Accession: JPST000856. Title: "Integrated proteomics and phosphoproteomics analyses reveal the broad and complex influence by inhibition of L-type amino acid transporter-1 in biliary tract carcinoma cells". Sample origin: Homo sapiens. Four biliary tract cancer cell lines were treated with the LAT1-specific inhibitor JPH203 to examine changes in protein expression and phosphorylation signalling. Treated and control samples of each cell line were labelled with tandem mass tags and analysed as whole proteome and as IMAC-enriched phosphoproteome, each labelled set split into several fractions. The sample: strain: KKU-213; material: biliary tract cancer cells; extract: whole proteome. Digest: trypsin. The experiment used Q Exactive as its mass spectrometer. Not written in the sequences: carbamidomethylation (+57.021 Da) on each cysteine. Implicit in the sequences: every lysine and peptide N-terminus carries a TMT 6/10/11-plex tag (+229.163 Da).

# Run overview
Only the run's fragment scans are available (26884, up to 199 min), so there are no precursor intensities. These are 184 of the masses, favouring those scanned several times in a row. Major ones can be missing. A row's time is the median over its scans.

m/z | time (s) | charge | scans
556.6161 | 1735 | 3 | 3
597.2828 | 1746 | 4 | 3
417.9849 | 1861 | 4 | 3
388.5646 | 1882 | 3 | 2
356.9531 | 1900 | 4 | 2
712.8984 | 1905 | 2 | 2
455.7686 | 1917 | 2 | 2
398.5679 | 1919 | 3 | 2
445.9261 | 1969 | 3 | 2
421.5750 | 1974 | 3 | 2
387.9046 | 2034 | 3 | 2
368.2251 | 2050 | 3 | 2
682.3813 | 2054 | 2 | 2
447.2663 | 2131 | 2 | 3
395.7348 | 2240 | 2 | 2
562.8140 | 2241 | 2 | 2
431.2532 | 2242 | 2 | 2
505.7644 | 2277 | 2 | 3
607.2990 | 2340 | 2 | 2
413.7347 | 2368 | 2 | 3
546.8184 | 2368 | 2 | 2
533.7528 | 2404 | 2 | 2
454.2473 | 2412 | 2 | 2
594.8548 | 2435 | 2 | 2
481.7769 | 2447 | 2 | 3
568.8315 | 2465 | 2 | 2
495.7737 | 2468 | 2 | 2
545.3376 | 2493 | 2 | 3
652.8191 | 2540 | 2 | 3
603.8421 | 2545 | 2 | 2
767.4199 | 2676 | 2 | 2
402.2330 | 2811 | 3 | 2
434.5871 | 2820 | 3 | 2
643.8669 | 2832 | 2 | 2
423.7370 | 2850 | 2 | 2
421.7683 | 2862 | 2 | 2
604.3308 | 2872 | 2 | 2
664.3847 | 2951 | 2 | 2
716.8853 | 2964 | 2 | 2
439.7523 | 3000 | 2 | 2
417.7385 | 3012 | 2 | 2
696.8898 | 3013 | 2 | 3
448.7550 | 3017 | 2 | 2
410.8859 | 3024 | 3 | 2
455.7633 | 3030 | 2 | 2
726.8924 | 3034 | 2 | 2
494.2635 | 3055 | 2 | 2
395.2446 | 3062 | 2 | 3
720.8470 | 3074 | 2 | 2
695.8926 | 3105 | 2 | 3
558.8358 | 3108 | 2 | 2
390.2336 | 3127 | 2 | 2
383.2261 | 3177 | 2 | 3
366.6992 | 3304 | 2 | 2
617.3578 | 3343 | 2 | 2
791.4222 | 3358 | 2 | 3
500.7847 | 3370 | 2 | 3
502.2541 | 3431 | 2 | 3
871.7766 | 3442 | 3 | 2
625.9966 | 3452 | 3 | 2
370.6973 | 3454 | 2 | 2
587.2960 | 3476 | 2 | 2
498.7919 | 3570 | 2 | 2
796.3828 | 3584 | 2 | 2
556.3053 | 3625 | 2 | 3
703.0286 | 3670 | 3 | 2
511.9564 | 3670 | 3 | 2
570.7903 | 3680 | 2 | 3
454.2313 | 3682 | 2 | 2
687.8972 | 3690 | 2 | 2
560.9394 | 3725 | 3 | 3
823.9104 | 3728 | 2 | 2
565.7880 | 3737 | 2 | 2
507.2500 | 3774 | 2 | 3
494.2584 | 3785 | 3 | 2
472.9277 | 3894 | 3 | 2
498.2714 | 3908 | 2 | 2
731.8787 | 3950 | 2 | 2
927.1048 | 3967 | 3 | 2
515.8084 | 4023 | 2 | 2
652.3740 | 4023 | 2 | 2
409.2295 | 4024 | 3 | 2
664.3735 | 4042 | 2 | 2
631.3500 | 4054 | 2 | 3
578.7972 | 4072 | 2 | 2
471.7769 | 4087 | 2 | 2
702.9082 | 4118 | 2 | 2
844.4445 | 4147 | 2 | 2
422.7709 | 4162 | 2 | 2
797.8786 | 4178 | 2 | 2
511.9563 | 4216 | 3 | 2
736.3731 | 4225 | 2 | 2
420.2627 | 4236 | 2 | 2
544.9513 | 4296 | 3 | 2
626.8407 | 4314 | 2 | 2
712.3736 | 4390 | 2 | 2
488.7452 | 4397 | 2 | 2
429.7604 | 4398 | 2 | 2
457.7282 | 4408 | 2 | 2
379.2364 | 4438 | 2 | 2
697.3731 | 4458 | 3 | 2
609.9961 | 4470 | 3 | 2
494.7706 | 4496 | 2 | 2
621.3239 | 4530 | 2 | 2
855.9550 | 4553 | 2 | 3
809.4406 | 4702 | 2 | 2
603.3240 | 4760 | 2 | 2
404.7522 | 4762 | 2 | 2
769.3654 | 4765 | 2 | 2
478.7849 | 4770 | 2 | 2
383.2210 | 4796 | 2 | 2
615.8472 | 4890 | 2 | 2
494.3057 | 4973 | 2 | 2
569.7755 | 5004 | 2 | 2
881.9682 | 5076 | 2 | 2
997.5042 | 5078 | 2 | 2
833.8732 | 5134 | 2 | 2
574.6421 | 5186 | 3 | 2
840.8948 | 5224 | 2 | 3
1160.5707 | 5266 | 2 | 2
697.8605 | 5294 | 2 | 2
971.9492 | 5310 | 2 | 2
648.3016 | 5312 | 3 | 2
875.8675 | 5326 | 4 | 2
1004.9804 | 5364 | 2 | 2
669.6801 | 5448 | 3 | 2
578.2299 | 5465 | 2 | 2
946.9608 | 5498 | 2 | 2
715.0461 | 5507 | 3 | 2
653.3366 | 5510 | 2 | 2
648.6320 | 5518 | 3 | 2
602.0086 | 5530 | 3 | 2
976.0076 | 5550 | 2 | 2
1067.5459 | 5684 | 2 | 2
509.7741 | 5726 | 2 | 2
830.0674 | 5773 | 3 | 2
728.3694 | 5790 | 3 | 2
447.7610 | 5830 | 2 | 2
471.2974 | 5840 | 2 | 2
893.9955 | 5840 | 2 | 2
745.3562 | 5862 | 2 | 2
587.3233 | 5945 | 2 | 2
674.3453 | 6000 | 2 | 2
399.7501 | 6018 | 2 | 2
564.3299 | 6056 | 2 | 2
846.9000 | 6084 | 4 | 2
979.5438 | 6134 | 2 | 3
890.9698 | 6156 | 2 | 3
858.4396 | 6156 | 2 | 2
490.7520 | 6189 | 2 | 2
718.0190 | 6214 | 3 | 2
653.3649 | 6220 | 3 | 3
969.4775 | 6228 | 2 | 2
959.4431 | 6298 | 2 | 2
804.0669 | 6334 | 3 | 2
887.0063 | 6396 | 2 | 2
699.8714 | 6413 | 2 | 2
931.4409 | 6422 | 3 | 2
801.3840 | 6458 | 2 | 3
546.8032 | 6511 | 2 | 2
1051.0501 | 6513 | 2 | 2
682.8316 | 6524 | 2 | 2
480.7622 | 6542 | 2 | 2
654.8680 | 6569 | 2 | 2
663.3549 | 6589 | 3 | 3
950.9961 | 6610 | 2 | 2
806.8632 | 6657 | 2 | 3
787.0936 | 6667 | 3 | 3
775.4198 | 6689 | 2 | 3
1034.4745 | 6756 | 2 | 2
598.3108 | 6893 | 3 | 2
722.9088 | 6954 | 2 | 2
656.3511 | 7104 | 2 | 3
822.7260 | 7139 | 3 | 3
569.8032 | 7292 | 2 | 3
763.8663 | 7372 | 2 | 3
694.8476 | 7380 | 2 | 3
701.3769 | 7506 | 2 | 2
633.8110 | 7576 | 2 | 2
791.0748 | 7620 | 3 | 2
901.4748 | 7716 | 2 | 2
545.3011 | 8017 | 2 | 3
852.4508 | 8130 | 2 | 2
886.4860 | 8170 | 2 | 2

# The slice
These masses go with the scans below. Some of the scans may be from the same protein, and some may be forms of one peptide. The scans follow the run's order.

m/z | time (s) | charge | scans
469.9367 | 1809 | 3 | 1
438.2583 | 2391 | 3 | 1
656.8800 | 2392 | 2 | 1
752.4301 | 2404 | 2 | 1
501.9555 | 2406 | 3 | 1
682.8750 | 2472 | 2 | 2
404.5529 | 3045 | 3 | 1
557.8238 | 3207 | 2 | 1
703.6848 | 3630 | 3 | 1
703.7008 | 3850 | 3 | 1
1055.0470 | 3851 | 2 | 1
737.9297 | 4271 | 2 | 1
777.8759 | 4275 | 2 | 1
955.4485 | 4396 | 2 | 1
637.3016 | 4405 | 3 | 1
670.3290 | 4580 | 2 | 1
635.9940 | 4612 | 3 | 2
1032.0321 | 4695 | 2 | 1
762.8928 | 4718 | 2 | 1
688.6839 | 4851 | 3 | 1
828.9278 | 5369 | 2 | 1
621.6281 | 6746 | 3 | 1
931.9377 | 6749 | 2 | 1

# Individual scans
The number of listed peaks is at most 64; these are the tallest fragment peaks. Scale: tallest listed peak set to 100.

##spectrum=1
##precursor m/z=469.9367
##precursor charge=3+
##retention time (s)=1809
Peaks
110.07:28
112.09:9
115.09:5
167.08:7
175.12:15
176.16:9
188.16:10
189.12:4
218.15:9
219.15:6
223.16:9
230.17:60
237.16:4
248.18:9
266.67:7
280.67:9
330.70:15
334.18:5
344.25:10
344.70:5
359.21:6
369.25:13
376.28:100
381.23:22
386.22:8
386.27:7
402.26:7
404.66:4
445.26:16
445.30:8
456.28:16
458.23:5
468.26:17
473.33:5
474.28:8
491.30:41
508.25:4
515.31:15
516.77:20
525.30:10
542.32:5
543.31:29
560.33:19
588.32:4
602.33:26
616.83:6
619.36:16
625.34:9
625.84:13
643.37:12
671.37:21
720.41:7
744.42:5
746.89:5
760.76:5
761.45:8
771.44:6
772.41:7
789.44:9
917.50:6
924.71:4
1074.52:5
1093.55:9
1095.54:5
Fragment annotation: 112.09 -> imm(R-NH3) | 230.17 -> whole tag | 237.16 -> b2++ | 280.67 -> b3++ | 344.70 -> b4++ | 376.28 -> y1 | 386.22 -> b5-H2O++ | 386.27 -> b1 | 456.28 -> b2-NH3 | 468.26 -> y6++ | 474.28 -> y2-NH3 | 491.30 -> y2 | 508.25 -> b7-NH3++ | 516.77 -> b7++ | 542.32 -> b3-H2O | 543.31 -> b3-NH3 | 560.33 -> b3 | 602.33 -> y3-NH3 | 619.36 -> y3 | 671.37 -> b4-NH3 | 720.41 -> y4 | 761.45 -> a5 | 771.44 -> b5-H2O | 772.41 -> b5-NH3 | 789.44 -> b5 | 917.50 -> b6
Best candidate: RSSQTQN[Deamidated]K
Confidence in the match: 99%
Close rivals: none found

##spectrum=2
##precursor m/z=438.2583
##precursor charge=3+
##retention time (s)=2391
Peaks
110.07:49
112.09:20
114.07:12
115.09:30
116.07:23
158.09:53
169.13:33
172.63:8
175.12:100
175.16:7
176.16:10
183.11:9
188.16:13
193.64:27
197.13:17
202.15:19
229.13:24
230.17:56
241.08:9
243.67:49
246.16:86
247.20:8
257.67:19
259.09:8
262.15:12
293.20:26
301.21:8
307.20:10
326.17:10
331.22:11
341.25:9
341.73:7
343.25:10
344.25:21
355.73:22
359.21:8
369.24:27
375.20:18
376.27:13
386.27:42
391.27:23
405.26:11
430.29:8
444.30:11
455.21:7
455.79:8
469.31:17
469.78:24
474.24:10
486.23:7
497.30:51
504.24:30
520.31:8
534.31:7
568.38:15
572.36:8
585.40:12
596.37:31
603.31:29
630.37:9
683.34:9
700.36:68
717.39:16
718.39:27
Fragment annotation: 112.09 -> imm(R-NH3) | 158.09 -> y1-NH3 | 169.13 -> int(VP-CO) | 175.12 -> y1 | 193.64 -> b1++ | 197.13 -> int(VP) | 229.13 -> y2-NH3 | 230.17 -> whole tag | 241.08 -> int(EE-H2O) | 246.16 -> y2 | 257.67 -> b2++ | 259.09 -> int(EE) | 307.20 -> b3++ | 326.17 -> int(PVE) | 355.73 -> b4++ | 375.20 -> y3 | 386.27 -> b1 | 405.26 -> b5++ | 455.21 -> int(PVEE) | 469.78 -> b6++ | 486.23 -> y4-H2O | 497.30 -> b2-NH3 | 504.24 -> y4 | 534.31 -> b7++ | 585.40 -> a3 | 596.37 -> b3-NH3 | 603.31 -> y5 | 683.34 -> y6-NH3 | 700.36 -> y6
Best candidate: RQVPVEEAR
Confidence in the match: 90%
Close rivals: none found

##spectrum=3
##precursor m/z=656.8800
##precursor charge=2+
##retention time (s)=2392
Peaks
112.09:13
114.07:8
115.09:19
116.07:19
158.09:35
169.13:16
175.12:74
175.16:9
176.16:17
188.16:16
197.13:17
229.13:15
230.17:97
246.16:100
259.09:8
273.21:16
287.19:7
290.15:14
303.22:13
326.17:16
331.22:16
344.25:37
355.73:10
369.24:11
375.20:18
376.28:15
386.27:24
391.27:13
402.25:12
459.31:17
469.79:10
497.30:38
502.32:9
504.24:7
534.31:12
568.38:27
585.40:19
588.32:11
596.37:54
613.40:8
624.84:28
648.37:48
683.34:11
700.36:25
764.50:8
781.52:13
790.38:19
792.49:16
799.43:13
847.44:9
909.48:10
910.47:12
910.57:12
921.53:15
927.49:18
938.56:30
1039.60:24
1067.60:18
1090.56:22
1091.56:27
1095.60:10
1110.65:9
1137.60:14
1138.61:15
The same neutral mass as scan 2, in a different charge state and at about the same time. Recurring here: scan 2's b4++, b6++, b7++, y1, y2, y3, y4 and y6.
Fragment annotation: 112.09 -> imm(R-NH3) | 158.09 -> y1-NH3 | 169.13 -> int(VP-CO) | 175.12 -> y1 | 197.13 -> int(VP) | 229.13 -> y2-NH3 | 230.17 -> whole tag | 246.16 -> y2 | 259.09 -> int(EE) | 326.17 -> int(PVE) | 355.73 -> b4++ | 375.20 -> y3 | 386.27 -> b1 | 469.79 -> b6++ | 497.30 -> b2-NH3 | 504.24 -> y4 | 534.31 -> b7++ | 585.40 -> a3 | 596.37 -> b3-NH3 | 613.40 -> b3 | 648.37 -> precursor-NH3++ | 683.34 -> y6-NH3 | 700.36 -> y6 | 792.49 -> b5-NH3 | 799.43 -> y7 | 909.48 -> y8-H2O | 910.47 -> y8-NH3 | 910.57 -> a6 | 921.53 -> b6-NH3 | 927.49 -> y8 | 938.56 -> b6 | 1039.60 -> a7 | 1067.60 -> b7
Best candidate: RQVPVEEAR
Confidence in the match: 99%
Close rivals: none found

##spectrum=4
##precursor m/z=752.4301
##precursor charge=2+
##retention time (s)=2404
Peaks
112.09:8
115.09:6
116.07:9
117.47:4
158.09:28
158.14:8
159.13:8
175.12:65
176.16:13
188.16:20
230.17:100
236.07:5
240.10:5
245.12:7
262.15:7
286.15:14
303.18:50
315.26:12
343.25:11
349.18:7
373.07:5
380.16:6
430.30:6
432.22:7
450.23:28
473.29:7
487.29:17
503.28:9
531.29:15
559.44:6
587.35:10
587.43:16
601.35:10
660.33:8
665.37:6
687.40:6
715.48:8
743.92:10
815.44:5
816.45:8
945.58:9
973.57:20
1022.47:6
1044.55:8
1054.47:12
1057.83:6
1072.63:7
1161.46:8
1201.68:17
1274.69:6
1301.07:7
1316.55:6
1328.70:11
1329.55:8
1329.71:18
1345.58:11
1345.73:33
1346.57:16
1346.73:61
Fragment annotation: 112.09 -> imm(R-NH3) | 158.09 -> y1-NH3 | 175.12 -> y1 | 230.17 -> whole tag | 286.15 -> y2-NH3 | 303.18 -> y2 | 432.22 -> y3 | 487.29 -> b4++ | 531.29 -> y4 | 559.44 -> a1 | 587.43 -> b1 | 601.35 -> b6++ | 660.33 -> y5 | 665.37 -> b7++ | 715.48 -> b2 | 743.92 -> precursor-NH3++ | 945.58 -> a4 | 973.57 -> b4 | 1072.63 -> b5 | 1201.68 -> b6
Best candidate: KQEEVEQR
Confidence in the match: 99%
Close rivals: none found

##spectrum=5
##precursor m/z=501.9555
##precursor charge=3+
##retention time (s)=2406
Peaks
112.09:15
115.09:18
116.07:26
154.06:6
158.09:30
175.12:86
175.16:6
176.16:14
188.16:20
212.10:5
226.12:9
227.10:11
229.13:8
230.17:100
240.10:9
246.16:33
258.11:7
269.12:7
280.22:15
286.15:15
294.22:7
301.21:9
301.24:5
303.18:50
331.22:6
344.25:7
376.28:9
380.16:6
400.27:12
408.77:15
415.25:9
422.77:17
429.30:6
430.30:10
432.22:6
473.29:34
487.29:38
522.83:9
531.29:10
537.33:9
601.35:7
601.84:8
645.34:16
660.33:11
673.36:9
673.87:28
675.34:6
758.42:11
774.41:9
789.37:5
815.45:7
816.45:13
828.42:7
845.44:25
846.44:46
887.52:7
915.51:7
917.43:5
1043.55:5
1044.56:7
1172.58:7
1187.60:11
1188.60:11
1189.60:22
Same neutral mass as scan 4, in a different charge state and at about the same time. The peaks in common include that scan's b4++, b6++, y1, y2, y3, y4 and y5.
Fragment annotation: 112.09 -> imm(R-NH3) | 158.09 -> y1-NH3 | 175.12 -> y1 | 230.17 -> whole tag | 286.15 -> y2-NH3 | 294.22 -> b1++ | 303.18 -> y2 | 422.77 -> b3++ | 432.22 -> y3 | 487.29 -> b4++ | 531.29 -> y4 | 601.35 -> b6++ | 601.84 -> b6++ M+1 | 660.33 -> y5 | 789.37 -> y6 | 917.43 -> y7
Best candidate: KQEEVEQR
Confidence in the match: 99%
Close rivals: none found

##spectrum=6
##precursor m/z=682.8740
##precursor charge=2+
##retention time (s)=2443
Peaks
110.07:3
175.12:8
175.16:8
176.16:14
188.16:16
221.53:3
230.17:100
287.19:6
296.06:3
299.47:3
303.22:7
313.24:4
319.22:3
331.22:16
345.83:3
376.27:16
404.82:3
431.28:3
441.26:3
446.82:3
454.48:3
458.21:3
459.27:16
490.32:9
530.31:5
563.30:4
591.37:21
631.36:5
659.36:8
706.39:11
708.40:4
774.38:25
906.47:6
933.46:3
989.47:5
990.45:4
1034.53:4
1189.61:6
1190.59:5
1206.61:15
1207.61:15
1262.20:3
Fragment annotation: 230.17 -> whole tag | 303.22 -> a1 | 331.22 -> b1 | 376.27 -> y1 | 431.28 -> a2 | 441.26 -> b2-H2O | 459.27 -> b2 | 490.32 -> y2 | 530.31 -> b3 | 591.37 -> y3 | 631.36 -> a4 | 659.36 -> b4 | 706.39 -> y4 | 774.38 -> b5 | 906.47 -> y6 | 989.47 -> b7 | 1034.53 -> y7
Best candidate: TQAEN[Deamidated]TNK
Confidence in the match: 99%
Close rivals: none found

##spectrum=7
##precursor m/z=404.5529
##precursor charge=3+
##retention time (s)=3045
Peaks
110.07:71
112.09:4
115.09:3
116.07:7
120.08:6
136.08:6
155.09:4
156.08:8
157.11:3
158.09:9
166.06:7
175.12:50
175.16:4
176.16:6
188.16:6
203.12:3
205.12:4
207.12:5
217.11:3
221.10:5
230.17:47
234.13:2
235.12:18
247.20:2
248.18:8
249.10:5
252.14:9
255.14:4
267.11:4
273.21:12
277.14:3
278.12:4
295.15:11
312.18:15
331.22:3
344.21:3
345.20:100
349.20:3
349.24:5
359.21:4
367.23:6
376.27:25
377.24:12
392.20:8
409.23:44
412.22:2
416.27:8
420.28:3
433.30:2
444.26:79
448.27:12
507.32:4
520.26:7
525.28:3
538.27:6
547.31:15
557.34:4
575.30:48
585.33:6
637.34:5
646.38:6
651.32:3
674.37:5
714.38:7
Fragment annotation: 110.07 -> imm(H) | 112.09 -> imm(R-NH3) | 157.11 -> y1-H2O | 158.09 -> y1-NH3 | 175.12 -> y1 | 205.12 -> y3++ | 207.12 -> int(PH-CO) | 230.17 -> whole tag | 235.12 -> int(PH) | 295.15 -> y2-NH3 | 312.18 -> y2 | 345.20 -> b1 | 392.20 -> y3-NH3 | 409.23 -> y3 | 416.27 -> a2 | 444.26 -> b2 | 520.26 -> y4-H2O | 538.27 -> y4 | 547.31 -> a3 | 575.30 -> b3 | 637.34 -> y5 | 646.38 -> a4 | 674.37 -> b4
Best candidate: N[Deamidated]VMVEPHR
Confidence in the match: 99%
Close rivals: none found

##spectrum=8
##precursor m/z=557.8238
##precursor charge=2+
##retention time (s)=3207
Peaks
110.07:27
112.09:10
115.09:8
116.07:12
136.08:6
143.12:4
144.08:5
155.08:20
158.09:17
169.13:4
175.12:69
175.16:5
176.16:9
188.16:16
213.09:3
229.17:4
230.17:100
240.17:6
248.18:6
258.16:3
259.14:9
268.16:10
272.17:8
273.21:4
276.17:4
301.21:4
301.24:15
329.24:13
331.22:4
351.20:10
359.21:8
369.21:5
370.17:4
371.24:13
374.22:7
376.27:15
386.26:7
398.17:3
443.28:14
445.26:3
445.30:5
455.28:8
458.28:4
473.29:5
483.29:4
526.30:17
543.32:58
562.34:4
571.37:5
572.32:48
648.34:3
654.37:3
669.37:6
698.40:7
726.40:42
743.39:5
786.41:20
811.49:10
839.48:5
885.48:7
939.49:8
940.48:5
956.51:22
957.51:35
Fragment annotation: 112.09 -> imm(R-NH3) | 155.08 -> int(PG) | 158.09 -> y1-NH3 | 175.12 -> y1 | 230.17 -> whole tag | 258.16 -> y2-H2O | 259.14 -> y2-NH3 | 268.16 -> int(PGI) | 276.17 -> y2 | 301.24 -> a1 | 329.24 -> b1 | 369.21 -> int(PGIT) | 371.24 -> y3-H2O | 386.26 -> b2 | 443.28 -> b3 | 526.30 -> y5-NH3 | 543.32 -> y5 | 572.32 -> b4 | 669.37 -> b5 | 698.40 -> a6 | 726.40 -> b6 | 786.41 -> y8 | 811.49 -> a7 | 839.48 -> b7
Best candidate: VGGEPGITR
Confidence in the match: 99%
Close rivals: none found

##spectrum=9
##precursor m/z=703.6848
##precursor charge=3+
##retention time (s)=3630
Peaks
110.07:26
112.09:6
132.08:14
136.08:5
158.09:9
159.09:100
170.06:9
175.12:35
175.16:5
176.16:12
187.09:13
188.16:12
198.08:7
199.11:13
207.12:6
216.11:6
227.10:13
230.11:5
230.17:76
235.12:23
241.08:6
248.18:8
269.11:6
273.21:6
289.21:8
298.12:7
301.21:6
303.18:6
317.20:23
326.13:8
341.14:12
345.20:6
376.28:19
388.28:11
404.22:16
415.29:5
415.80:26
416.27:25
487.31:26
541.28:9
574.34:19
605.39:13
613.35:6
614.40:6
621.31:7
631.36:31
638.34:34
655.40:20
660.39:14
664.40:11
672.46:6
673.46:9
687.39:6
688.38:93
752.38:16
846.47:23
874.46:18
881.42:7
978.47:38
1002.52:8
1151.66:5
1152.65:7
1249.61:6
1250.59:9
Fragment annotation: 110.07 -> imm(H) | 112.09 -> imm(R-NH3) | 158.09 -> y1-NH3 | 159.09 -> imm(W) | 175.12 -> y1 | 199.11 -> int(EP-CO) | 207.12 -> int(PH-CO) | 227.10 -> int(EP) | 230.11 -> int(TQ) | 230.17 -> whole tag | 235.12 -> int(PH) | 289.21 -> a1 | 303.18 -> y2 | 317.20 -> b1 | 341.14 -> int(PEN) | 388.28 -> a2 | 404.22 -> y3 | 416.27 -> b2 | 487.31 -> b3 | 541.28 -> y4 | 574.34 -> b4 | 613.35 -> b5-H2O | 621.31 -> y5-NH3 | 631.36 -> b5 | 638.34 -> y5 | 660.39 -> a6 | 688.38 -> b6 | 752.38 -> y6 | 846.47 -> a7 | 874.46 -> b7 | 881.42 -> y7 | 978.47 -> y8 | 1002.52 -> b8
Best candidate: SVASGGWQEPENPHTQR
Confidence in the match: 99%
Close rivals: none found

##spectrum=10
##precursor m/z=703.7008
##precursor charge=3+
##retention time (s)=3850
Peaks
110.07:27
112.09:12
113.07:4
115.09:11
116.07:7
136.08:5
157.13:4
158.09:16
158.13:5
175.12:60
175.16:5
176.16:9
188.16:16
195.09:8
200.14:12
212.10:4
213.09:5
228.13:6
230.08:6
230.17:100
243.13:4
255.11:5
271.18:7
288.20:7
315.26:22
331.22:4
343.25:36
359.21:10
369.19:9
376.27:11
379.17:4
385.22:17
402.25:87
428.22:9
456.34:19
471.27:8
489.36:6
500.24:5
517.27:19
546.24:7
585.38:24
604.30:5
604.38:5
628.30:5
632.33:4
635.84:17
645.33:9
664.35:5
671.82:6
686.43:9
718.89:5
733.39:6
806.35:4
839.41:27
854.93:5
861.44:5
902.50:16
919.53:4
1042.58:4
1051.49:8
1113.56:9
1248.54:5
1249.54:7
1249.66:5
Fragment annotation: 110.07 -> imm(H) | 112.09 -> imm(R-NH3) | 158.09 -> y1-NH3 | 175.12 -> y1 | 195.09 -> int(GH) | 200.14 -> int(NL-CO) | 213.09 -> int(PD) | 228.13 -> int(NL) | 230.08 -> int(N[Deamidated]N) | 230.17 -> whole tag | 243.13 -> int(LE) | 271.18 -> y2-NH3 | 288.20 -> y2 | 315.26 -> a1 | 343.25 -> b1 | 369.19 -> int(DRP) | 385.22 -> y3-NH3 | 402.25 -> y3 | 456.34 -> b2 | 500.24 -> y4-NH3 | 517.27 -> y4 | 585.38 -> b3 | 604.30 -> y10++ | 628.30 -> y5-NH3 | 635.84 -> b9++ | 645.33 -> y5 | 664.35 -> b10++ | 686.43 -> b4 | 839.41 -> y7 | 902.50 -> b6 | 1051.49 -> y9
Best candidate: LLETTDRPDGHQN[Deamidated]NLR
Confidence in the match: 99%
Close rivals: none found

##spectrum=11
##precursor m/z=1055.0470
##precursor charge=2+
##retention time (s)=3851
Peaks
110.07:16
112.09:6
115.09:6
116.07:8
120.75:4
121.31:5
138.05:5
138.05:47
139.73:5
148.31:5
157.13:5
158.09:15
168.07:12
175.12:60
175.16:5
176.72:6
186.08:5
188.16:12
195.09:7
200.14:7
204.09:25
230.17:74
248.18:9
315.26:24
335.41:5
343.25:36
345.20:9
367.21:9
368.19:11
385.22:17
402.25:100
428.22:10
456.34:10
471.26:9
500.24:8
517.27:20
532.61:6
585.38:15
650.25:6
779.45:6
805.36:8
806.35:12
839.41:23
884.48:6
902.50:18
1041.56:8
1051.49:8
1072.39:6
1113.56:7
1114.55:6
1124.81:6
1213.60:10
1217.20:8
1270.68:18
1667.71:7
The same neutral mass as scan 10, at another charge and at about the same time. Shared peaks include scan 10's b2, b3, b6, y1, y3, y4, y7 and y9.
Fragment annotation: 110.07 -> imm(H) | 112.09 -> imm(R-NH3) | 158.09 -> y1-NH3 | 175.12 -> y1 | 195.09 -> int(GH) | 230.17 -> whole tag | 315.26 -> a1 | 343.25 -> b1 | 385.22 -> y3-NH3 | 402.25 -> y3 | 456.34 -> b2 | 500.24 -> y4-NH3 | 517.27 -> y4 | 585.38 -> b3 | 650.25 -> int(PDGHQN[Deamidated]) | 839.41 -> y7 | 884.48 -> b6-H2O | 902.50 -> b6 | 1051.49 -> y9 | 1270.68 -> b9
Best candidate: LLETTDRPDGHQN[Deamidated]NLR
Confidence in the match: 99%
Close rivals: none found

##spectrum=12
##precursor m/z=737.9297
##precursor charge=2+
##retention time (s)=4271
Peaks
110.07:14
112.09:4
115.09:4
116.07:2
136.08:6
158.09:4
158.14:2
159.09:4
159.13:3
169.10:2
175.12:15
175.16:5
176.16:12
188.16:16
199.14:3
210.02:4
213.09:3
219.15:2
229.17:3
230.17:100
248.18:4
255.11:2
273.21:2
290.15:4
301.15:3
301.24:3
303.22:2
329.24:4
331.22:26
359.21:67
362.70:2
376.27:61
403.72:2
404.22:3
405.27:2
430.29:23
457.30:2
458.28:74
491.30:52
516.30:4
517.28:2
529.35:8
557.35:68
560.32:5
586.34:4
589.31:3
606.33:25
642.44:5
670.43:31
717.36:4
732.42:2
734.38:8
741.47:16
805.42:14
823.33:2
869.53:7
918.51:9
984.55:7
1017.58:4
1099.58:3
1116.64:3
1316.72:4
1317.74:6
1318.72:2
Fragment annotation: 199.14 -> int(VV) | 230.17 -> whole tag | 331.22 -> a1 | 359.21 -> b1 | 376.27 -> y1 | 430.29 -> a2 | 458.28 -> b2 | 491.30 -> y2 | 529.35 -> a3 | 557.35 -> b3 | 606.33 -> y3 | 642.44 -> a4 | 670.43 -> b4 | 717.36 -> y4-NH3 | 734.38 -> y4 | 741.47 -> b5 | 805.42 -> y5 | 869.53 -> b6 | 918.51 -> y6 | 984.55 -> b7 | 1017.58 -> y7 | 1099.58 -> b8 | 1116.64 -> y8
Best candidate: EVVIAQN[Deamidated]DK
Confidence in the match: 99%
Close rivals: none found

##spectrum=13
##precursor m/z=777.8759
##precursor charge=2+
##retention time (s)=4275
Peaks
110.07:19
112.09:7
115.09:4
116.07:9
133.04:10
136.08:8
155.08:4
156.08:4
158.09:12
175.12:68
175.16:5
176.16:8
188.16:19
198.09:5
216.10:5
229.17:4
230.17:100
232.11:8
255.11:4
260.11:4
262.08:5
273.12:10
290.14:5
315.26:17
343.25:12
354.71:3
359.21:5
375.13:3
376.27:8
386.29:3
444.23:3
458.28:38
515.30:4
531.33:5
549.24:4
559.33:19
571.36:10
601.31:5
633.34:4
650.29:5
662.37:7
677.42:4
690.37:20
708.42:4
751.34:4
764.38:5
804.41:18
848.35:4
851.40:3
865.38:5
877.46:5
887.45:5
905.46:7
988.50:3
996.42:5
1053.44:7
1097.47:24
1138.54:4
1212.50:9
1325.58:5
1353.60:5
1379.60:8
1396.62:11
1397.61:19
Fragment annotation: 112.09 -> imm(R-NH3) | 133.04 -> imm(C(cam)) | 158.09 -> y1-NH3 | 175.12 -> y1 | 198.09 -> int(NT-H2O) | 216.10 -> int(NT) | 230.17 -> whole tag | 232.11 -> int(CV-CO) | 260.11 -> int(CV) | 262.08 -> int(TC) | 273.12 -> y2-NH3 | 290.14 -> y2 | 315.26 -> a1 | 343.25 -> b1 | 375.13 -> int(CVD) | 458.28 -> b2 | 531.33 -> a3 | 549.24 -> y4 | 559.33 -> b3 | 650.29 -> y5 | 662.37 -> a4 | 690.37 -> b4 | 751.34 -> y6 | 804.41 -> b5 | 848.35 -> y7-NH3 | 865.38 -> y7 | 877.46 -> a6 | 887.45 -> b6-H2O | 905.46 -> b6 | 988.50 -> b7-H2O | 996.42 -> y8 | 1097.47 -> y9 | 1212.50 -> y10
Best candidate: LDTMNTTCVDR
Confidence in the match: 99%
Close rivals: none found

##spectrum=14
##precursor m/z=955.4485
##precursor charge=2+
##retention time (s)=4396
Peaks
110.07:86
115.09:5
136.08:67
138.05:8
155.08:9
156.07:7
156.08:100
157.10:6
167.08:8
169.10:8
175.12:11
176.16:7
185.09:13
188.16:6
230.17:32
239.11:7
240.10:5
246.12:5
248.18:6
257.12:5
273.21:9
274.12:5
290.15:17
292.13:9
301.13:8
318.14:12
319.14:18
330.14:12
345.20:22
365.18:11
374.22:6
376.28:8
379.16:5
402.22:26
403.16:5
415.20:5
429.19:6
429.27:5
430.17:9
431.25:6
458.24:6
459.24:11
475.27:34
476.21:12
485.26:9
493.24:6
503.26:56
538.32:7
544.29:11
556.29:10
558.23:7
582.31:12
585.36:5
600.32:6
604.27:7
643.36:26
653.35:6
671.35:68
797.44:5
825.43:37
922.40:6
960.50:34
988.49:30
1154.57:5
Fragment annotation: 110.07 -> imm(H) | 136.08 -> imm(Y) | 155.08 -> int(PG) | 156.08 -> y1 | 157.10 -> int(PS-CO) | 167.08 -> int(PS-H2O) | 169.10 -> int(PA) | 185.09 -> int(PS) | 230.17 -> whole tag | 257.12 -> int(QQ) | 292.13 -> int(YQ) | 301.13 -> y2-H2O | 318.14 -> int(PGY) | 319.14 -> y2 | 345.20 -> b1 | 374.22 -> a2 | 379.16 -> int(SYQ) | 402.22 -> b2 | 415.20 -> int(PGYP) | 429.19 -> y3-H2O | 430.17 -> y3-NH3 | 475.27 -> a3 | 476.21 -> int(PSYQ) | 485.26 -> b3-H2O | 503.26 -> b3 | 558.23 -> y4-NH3 | 582.31 -> b4-H2O | 600.32 -> b4 | 604.27 -> int(PSYQQ) | 643.36 -> a5 | 653.35 -> b5-H2O | 671.35 -> b5 | 797.44 -> a7 | 825.43 -> b7 | 922.40 -> y7 | 960.50 -> a8 | 988.49 -> b8 | 1154.57 -> b10-H2O
Best candidate: DGTPAPGYPSYQQYH
Confidence in the match: 99%
Close rivals: none found

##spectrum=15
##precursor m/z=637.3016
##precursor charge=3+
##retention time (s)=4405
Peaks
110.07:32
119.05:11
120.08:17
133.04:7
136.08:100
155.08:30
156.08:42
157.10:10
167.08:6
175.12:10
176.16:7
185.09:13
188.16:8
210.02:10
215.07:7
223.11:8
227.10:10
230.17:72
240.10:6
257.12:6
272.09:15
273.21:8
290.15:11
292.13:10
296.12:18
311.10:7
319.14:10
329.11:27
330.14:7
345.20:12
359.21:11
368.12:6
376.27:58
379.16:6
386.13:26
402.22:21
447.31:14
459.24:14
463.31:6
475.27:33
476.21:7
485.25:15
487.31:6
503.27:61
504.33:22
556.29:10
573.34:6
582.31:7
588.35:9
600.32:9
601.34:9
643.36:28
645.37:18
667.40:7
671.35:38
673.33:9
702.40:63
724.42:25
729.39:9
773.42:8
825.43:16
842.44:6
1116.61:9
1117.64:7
The same neutral mass as scan 14, at another charge and at about the same time. Recurring here: that scan's b1, b2, b3, b4, b5, b7, y1 and y2.
Fragment annotation: 110.07 -> imm(H) | 136.08 -> imm(Y) | 156.08 -> y1 | 230.17 -> whole tag | 319.14 -> y2 | 345.20 -> b1 | 379.16 -> int(SYQ) | 402.22 -> b2 | 475.27 -> a3 | 476.21 -> int(PSYQ) | 485.25 -> b3-H2O | 503.27 -> b3 | 582.31 -> b4-H2O | 600.32 -> b4 | 643.36 -> a5 | 671.35 -> b5 | 825.43 -> b7
Best candidate: DGTPAPGYPSYQQYH
Confidence in the match: 99%
Close rivals: none found

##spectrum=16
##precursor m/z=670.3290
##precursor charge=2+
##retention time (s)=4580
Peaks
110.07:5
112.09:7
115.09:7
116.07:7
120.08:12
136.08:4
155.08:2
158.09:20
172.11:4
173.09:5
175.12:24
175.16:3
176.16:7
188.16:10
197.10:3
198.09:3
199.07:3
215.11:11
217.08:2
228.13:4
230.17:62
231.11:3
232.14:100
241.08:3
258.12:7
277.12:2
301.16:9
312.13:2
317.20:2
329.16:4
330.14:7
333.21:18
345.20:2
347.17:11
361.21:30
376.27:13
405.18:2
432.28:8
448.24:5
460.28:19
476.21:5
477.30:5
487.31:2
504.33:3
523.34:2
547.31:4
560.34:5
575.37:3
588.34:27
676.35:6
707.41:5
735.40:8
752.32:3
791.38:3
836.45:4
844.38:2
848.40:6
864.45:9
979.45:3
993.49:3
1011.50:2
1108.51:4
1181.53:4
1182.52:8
Fragment annotation: 112.09 -> imm(R-NH3) | 120.08 -> imm(F) | 158.09 -> y1-NH3 | 175.12 -> y1 | 215.11 -> y2-NH3 | 228.13 -> int(VQ) | 230.17 -> whole tag | 232.14 -> y2 | 277.12 -> int(FE) | 329.16 -> y3-H2O | 330.14 -> y3-NH3 | 333.21 -> a1 | 347.17 -> y3 | 361.21 -> b1 | 405.18 -> int(QFE) | 432.28 -> a2 | 460.28 -> b2 | 476.21 -> y4 | 560.34 -> a3 | 588.34 -> b3 | 707.41 -> a4 | 735.40 -> b4 | 752.32 -> y6 | 836.45 -> a5 | 864.45 -> b5 | 979.45 -> y8 | 993.49 -> b6 | 1108.51 -> b7
Best candidate: MVQFEEN[Deamidated]GR
Confidence in the match: 99%
Close rivals: none found

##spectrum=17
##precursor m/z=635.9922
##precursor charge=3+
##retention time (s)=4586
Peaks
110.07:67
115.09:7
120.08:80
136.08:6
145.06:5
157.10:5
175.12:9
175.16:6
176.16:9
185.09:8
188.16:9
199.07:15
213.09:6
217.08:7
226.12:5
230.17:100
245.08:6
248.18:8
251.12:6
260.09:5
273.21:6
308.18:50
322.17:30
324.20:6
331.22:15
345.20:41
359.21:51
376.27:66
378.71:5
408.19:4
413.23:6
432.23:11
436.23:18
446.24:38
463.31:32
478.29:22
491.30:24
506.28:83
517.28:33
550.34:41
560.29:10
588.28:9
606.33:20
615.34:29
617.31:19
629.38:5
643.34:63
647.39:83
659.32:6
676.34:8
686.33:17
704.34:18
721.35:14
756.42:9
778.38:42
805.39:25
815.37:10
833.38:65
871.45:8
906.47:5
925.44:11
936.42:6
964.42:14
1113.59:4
Fragment annotation: 110.07 -> imm(H) | 120.08 -> imm(F) | 145.06 -> int(SG) | 157.10 -> int(PS-CO) | 185.09 -> int(PS) | 199.07 -> int(ES-H2O) | 213.09 -> int(DP) | 217.08 -> int(ES) | 230.17 -> whole tag | 245.08 -> int(N[Deamidated]E) | 260.09 -> int(SGD) | 322.17 -> b3++ | 324.20 -> y4++ | 331.22 -> a1 | 359.21 -> b1 | 376.27 -> y1 | 378.71 -> b4++ | 436.23 -> b5++ | 463.31 -> y2 | 478.29 -> a2 | 506.28 -> b2 | 550.34 -> y3 | 615.34 -> a3 | 629.38 -> y4-H2O | 643.34 -> b3 | 647.39 -> y4 | 756.42 -> b4 | 871.45 -> b5 | 906.47 -> y7
Best candidate: EFHLN[Deamidated]ESGDPSSK
Confidence in the match: 99%
Close rivals: none found

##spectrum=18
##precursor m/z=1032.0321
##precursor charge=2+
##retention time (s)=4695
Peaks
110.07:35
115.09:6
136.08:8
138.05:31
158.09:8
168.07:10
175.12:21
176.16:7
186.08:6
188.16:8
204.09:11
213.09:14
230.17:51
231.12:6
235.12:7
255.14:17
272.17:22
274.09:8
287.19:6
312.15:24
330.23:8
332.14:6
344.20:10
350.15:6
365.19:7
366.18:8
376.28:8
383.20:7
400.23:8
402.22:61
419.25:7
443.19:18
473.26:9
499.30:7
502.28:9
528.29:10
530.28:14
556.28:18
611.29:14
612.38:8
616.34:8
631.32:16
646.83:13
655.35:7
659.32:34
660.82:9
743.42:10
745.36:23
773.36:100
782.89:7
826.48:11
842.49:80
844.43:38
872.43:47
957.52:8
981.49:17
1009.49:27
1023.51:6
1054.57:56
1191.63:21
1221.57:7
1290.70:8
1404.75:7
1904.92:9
Fragment annotation: 110.07 -> imm(H) | 158.09 -> y1-NH3 | 175.12 -> y1 | 213.09 -> int(PD) | 230.17 -> whole tag | 231.12 -> int(VM) | 235.12 -> int(HP) | 255.14 -> y2-NH3 | 272.17 -> y2 | 287.19 -> b1 | 312.15 -> int(PDV) | 344.20 -> int(VML) | 350.15 -> int(HPD) | 383.20 -> y3-NH3 | 400.23 -> y3 | 402.22 -> b2 | 443.19 -> int(PDVM) | 499.30 -> y4 | 502.28 -> a3 | 530.28 -> b3 | 556.28 -> int(PDVML) | 611.29 -> b9++ | 612.38 -> y5 | 631.32 -> a4 | 655.35 -> int(PDVMLV) | 659.32 -> b4 | 660.82 -> b10++ | 743.42 -> y6 | 745.36 -> a5 | 773.36 -> b5 | 782.89 -> b12++ | 842.49 -> y7 | 844.43 -> a6 | 872.43 -> b6 | 957.52 -> y8 | 981.49 -> a7 | 1009.49 -> b7 | 1023.51 -> precursor-NH3++ | 1054.57 -> y9 | 1191.63 -> y10 | 1221.57 -> b9 | 1290.70 -> y11 | 1404.75 -> y12
Best candidate: GDQENVHPDVMLVQPR
Confidence in the match: 99%
Close rivals: none found

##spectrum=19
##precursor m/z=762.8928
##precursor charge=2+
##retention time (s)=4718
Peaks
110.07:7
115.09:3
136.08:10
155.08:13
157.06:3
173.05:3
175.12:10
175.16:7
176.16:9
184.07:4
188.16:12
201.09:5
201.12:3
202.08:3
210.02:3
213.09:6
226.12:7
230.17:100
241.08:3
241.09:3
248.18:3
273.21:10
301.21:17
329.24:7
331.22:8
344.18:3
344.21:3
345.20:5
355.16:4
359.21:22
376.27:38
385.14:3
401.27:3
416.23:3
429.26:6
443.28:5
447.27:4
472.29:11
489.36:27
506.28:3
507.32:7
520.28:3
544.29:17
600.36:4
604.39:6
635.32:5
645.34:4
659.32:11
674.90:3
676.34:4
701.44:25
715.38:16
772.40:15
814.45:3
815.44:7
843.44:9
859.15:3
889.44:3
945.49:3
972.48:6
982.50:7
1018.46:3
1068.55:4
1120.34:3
Fragment annotation: 230.17 -> whole tag | 273.21 -> a1 | 301.21 -> b1 | 376.27 -> y1 | 401.27 -> a2 | 429.26 -> b2 | 507.32 -> y2 | 544.29 -> b3 | 659.32 -> b4 | 889.44 -> b6 | 1018.46 -> b7
Best candidate: AQN[Deamidated]DVMEMK
Confidence in the match: 99%
Close rivals: none found

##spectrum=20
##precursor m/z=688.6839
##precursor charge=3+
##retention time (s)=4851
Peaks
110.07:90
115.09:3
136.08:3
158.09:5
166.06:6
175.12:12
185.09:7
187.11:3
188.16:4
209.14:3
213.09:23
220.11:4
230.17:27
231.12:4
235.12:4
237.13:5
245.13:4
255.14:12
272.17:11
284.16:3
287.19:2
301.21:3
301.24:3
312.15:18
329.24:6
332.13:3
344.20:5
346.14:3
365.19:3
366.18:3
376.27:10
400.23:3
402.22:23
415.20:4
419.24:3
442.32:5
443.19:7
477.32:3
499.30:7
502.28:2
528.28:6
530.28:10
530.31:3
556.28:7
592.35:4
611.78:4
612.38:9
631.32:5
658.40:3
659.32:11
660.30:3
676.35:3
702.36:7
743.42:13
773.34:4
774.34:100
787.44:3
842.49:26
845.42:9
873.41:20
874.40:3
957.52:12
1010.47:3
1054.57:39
Against scan 18, the neutral mass is about 0.98 Da heavier. The peaks in common include scan 18's y2, y3, y4, y5, y6, y7, y8 and y9. Moved by the same mass, divided by the ion's charge: scan 18's b5 to 774.34, b6 to 873.41, b7 to 1010.47, b9++ to 611.78.
Fragment annotation: 110.07 -> imm(H) | 158.09 -> y1-NH3 | 175.12 -> y1 | 185.09 -> int(PD-CO) | 209.14 -> int(VH-CO) | 213.09 -> int(PD) | 230.17 -> whole tag | 231.12 -> int(VM) | 235.12 -> int(HP) | 237.13 -> int(VH) | 245.13 -> int(ML) | 255.14 -> y2-NH3 | 272.17 -> y2 | 287.19 -> b1 | 312.15 -> int(PDV) | 344.20 -> int(VML) | 346.14 -> int(DVM) | 400.23 -> y3 | 402.22 -> b2 | 443.19 -> int(PDVM) | 499.30 -> y4 | 502.28 -> a3 | 530.28 -> b3 | 556.28 -> int(PDVML) | 611.78 -> b9++ | 612.38 -> y5 | 631.32 -> a4 | 659.32 -> b4 | 743.42 -> y6 | 774.34 -> b5 | 842.49 -> y7 | 845.42 -> a6 | 873.41 -> b6 | 957.52 -> y8 | 1010.47 -> b7 | 1054.57 -> y9
Best candidate: GDQEN[Deamidated]VHPDVMLVQPR
Confidence in the match: 99%
Close rivals: none found

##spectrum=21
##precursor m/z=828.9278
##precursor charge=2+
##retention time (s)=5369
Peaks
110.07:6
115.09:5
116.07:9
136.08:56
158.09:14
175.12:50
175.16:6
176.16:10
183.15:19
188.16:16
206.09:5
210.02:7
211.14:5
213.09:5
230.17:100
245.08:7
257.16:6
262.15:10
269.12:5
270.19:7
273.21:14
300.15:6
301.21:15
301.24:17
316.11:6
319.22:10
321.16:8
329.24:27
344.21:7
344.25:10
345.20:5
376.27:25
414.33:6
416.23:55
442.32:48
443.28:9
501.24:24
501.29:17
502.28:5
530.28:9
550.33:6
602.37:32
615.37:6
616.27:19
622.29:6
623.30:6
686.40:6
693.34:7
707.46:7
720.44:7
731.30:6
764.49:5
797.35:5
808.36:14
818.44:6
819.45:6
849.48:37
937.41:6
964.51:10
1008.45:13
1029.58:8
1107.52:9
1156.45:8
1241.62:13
Fragment annotation: 136.08 -> imm(Y) | 158.09 -> y1-NH3 | 175.12 -> y1 | 230.17 -> whole tag | 257.16 -> y2-NH3 | 273.21 -> a1 | 300.15 -> int(EAV) | 301.21 -> b1 | 316.11 -> int(N[Deamidated]EA) | 416.23 -> b2 | 502.28 -> a3 | 530.28 -> b3 | 550.33 -> y4 | 693.34 -> b4 | 720.44 -> y6 | 808.36 -> b5 | 849.48 -> y7 | 937.41 -> b6 | 964.51 -> y8 | 1008.45 -> b7 | 1107.52 -> b8 | 1241.62 -> y10
Best candidate: AN[Deamidated]NYN[Deamidated]EAVYLVR
Confidence in the match: 99%
Close rivals: none found

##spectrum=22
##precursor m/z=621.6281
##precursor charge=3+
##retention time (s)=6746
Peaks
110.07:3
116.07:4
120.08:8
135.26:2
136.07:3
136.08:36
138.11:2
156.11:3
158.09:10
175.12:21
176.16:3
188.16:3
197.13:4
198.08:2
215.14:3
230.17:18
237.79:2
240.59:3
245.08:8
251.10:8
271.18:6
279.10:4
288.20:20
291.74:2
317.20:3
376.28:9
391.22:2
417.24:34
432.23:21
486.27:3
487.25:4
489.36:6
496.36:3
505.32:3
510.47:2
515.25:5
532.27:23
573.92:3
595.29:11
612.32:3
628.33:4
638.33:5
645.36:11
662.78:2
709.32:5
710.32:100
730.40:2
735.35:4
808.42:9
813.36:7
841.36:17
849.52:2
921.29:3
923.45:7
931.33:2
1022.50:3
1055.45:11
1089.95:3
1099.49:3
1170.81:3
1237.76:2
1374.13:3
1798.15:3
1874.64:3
Fragment annotation: 136.08 -> imm(Y) | 158.09 -> y1-NH3 | 175.12 -> y1 | 230.17 -> whole tag | 245.08 -> int(N[Deamidated]E) | 251.10 -> int(DY-CO) | 271.18 -> y2-NH3 | 279.10 -> int(DY) | 288.20 -> y2 | 317.20 -> b1 | 417.24 -> y3 | 432.23 -> b2 | 515.25 -> y4-NH3 | 532.27 -> y4 | 595.29 -> b3 | 628.33 -> y5-NH3 | 645.36 -> y5 | 710.32 -> b4 | 808.42 -> y6 | 813.36 -> a5 | 841.36 -> b5 | 923.45 -> y7 | 1022.50 -> y8 | 1055.45 -> b7
Best candidate: SDYDMVDYLN[Deamidated]ELR
Confidence in the match: 99%
Close rivals: none found

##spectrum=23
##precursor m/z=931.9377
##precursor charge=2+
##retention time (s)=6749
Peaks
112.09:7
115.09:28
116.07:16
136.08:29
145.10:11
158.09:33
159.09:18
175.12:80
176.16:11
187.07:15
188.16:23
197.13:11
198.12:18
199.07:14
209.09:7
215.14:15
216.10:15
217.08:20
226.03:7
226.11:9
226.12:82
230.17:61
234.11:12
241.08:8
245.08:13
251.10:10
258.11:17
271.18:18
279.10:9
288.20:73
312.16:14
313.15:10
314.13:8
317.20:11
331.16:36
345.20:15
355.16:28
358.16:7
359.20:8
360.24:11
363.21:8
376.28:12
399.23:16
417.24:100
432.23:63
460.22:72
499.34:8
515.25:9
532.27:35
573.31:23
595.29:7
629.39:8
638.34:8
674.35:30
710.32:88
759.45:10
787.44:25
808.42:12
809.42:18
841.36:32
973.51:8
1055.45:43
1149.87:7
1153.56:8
The same neutral mass as scan 22, at another charge and at about the same time. Shared peaks include scan 22's b4, b5, b7, y1, y2, y3, y4 and y6.
Fragment annotation: 112.09 -> imm(R-NH3) | 136.08 -> imm(Y) | 158.09 -> y1-NH3 | 175.12 -> y1 | 217.08 -> int(N[Deamidated]E-CO) | 230.17 -> whole tag | 245.08 -> int(N[Deamidated]E) | 251.10 -> int(DY-CO) | 271.18 -> y2-NH3 | 279.10 -> int(DY) | 288.20 -> y2 | 317.20 -> b1 | 358.16 -> int(LN[Deamidated]E) | 399.23 -> y3-H2O | 417.24 -> y3 | 432.23 -> b2 | 515.25 -> y4-NH3 | 532.27 -> y4 | 595.29 -> b3 | 710.32 -> b4 | 808.42 -> y6 | 841.36 -> b5 | 1055.45 -> b7 | 1153.56 -> y9
Best candidate: SDYDMVDYLN[Deamidated]ELR
Confidence in the match: 99%
Close rivals: none found

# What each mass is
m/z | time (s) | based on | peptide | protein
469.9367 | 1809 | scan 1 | RSSQTQN[Deamidated]K | SET (or a close relative)
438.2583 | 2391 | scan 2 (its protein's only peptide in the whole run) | RQVPVEEAR | RALB (rests on one peptide)
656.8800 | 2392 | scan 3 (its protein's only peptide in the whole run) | RQVPVEEAR | RALB (rests on one peptide)
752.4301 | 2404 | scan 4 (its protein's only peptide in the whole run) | KQEEVEQR | PYURF (rests on one peptide)
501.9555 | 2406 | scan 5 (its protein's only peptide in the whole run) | KQEEVEQR | PYURF (rests on one peptide)
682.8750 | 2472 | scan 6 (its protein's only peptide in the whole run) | TQAEN[Deamidated]TNK | BCAP29 (rests on one peptide)
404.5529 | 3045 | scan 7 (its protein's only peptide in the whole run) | N[Deamidated]VMVEPHR | FBL (rests on one peptide)
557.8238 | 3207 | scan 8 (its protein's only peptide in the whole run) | VGGEPGITR | MTG1 (rests on one peptide)
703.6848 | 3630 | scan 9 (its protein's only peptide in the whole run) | SVASGGWQEPENPHTQR | DCTN4 (rests on one peptide)
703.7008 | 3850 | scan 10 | LLETTDRPDGHQN[Deamidated]NLR | KPNB1
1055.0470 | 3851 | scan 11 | LLETTDRPDGHQN[Deamidated]NLR | KPNB1
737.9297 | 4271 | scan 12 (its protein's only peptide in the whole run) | EVVIAQN[Deamidated]DK | SEC31A (rests on one peptide)
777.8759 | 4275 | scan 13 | LDTMNTTCVDR | NCBP1
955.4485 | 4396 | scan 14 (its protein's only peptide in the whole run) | DGTPAPGYPSYQQYH | TIMM17B (rests on one peptide)
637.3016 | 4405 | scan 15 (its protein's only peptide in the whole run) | DGTPAPGYPSYQQYH | TIMM17B (rests on one peptide)
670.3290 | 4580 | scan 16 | MVQFEEN[Deamidated]GR | CCT3
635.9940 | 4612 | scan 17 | EFHLN[Deamidated]ESGDPSSK | SET (or a close relative)
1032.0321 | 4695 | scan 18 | GDQENVHPDVMLVQPR | KPNB1
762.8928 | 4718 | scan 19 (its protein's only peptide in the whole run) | AQN[Deamidated]DVMEMK | BCAP29 (rests on one peptide)
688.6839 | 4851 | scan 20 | GDQEN[Deamidated]VHPDVMLVQPR | KPNB1
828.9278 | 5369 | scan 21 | AN[Deamidated]NYN[Deamidated]EAVYLVR | NCBP1
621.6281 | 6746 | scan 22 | SDYDMVDYLN[Deamidated]ELR | KPNB1
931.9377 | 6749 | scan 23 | SDYDMVDYLN[Deamidated]ELR | KPNB1

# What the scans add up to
- Scans 1 and 17: 2 peptides of Protein SET (SET, Q01105). These scans cover residues 155-167 and 182-189 of its 290 residues. Each could also come from a close relative.
- Scans 6 and 19: 2 peptides of B-cell receptor-associated protein 29 (BCAP29, Q9UHQ4). These scans cover residues 139-146 and 201-209 of its 241 residues.
- Scans 10, 11, 18, 20, 22 and 23: 3 peptides of Importin subunit beta-1 (KPNB1, Q14974). These scans cover residues 510-525, 750-762 and 778-793 of its 876 residues.
- Scans 13 and 21: 2 peptides of Nuclear cap-binding protein subunit 1 (NCBP1, Q09161). These scans cover residues 118-129 and 402-412 of its 790 residues.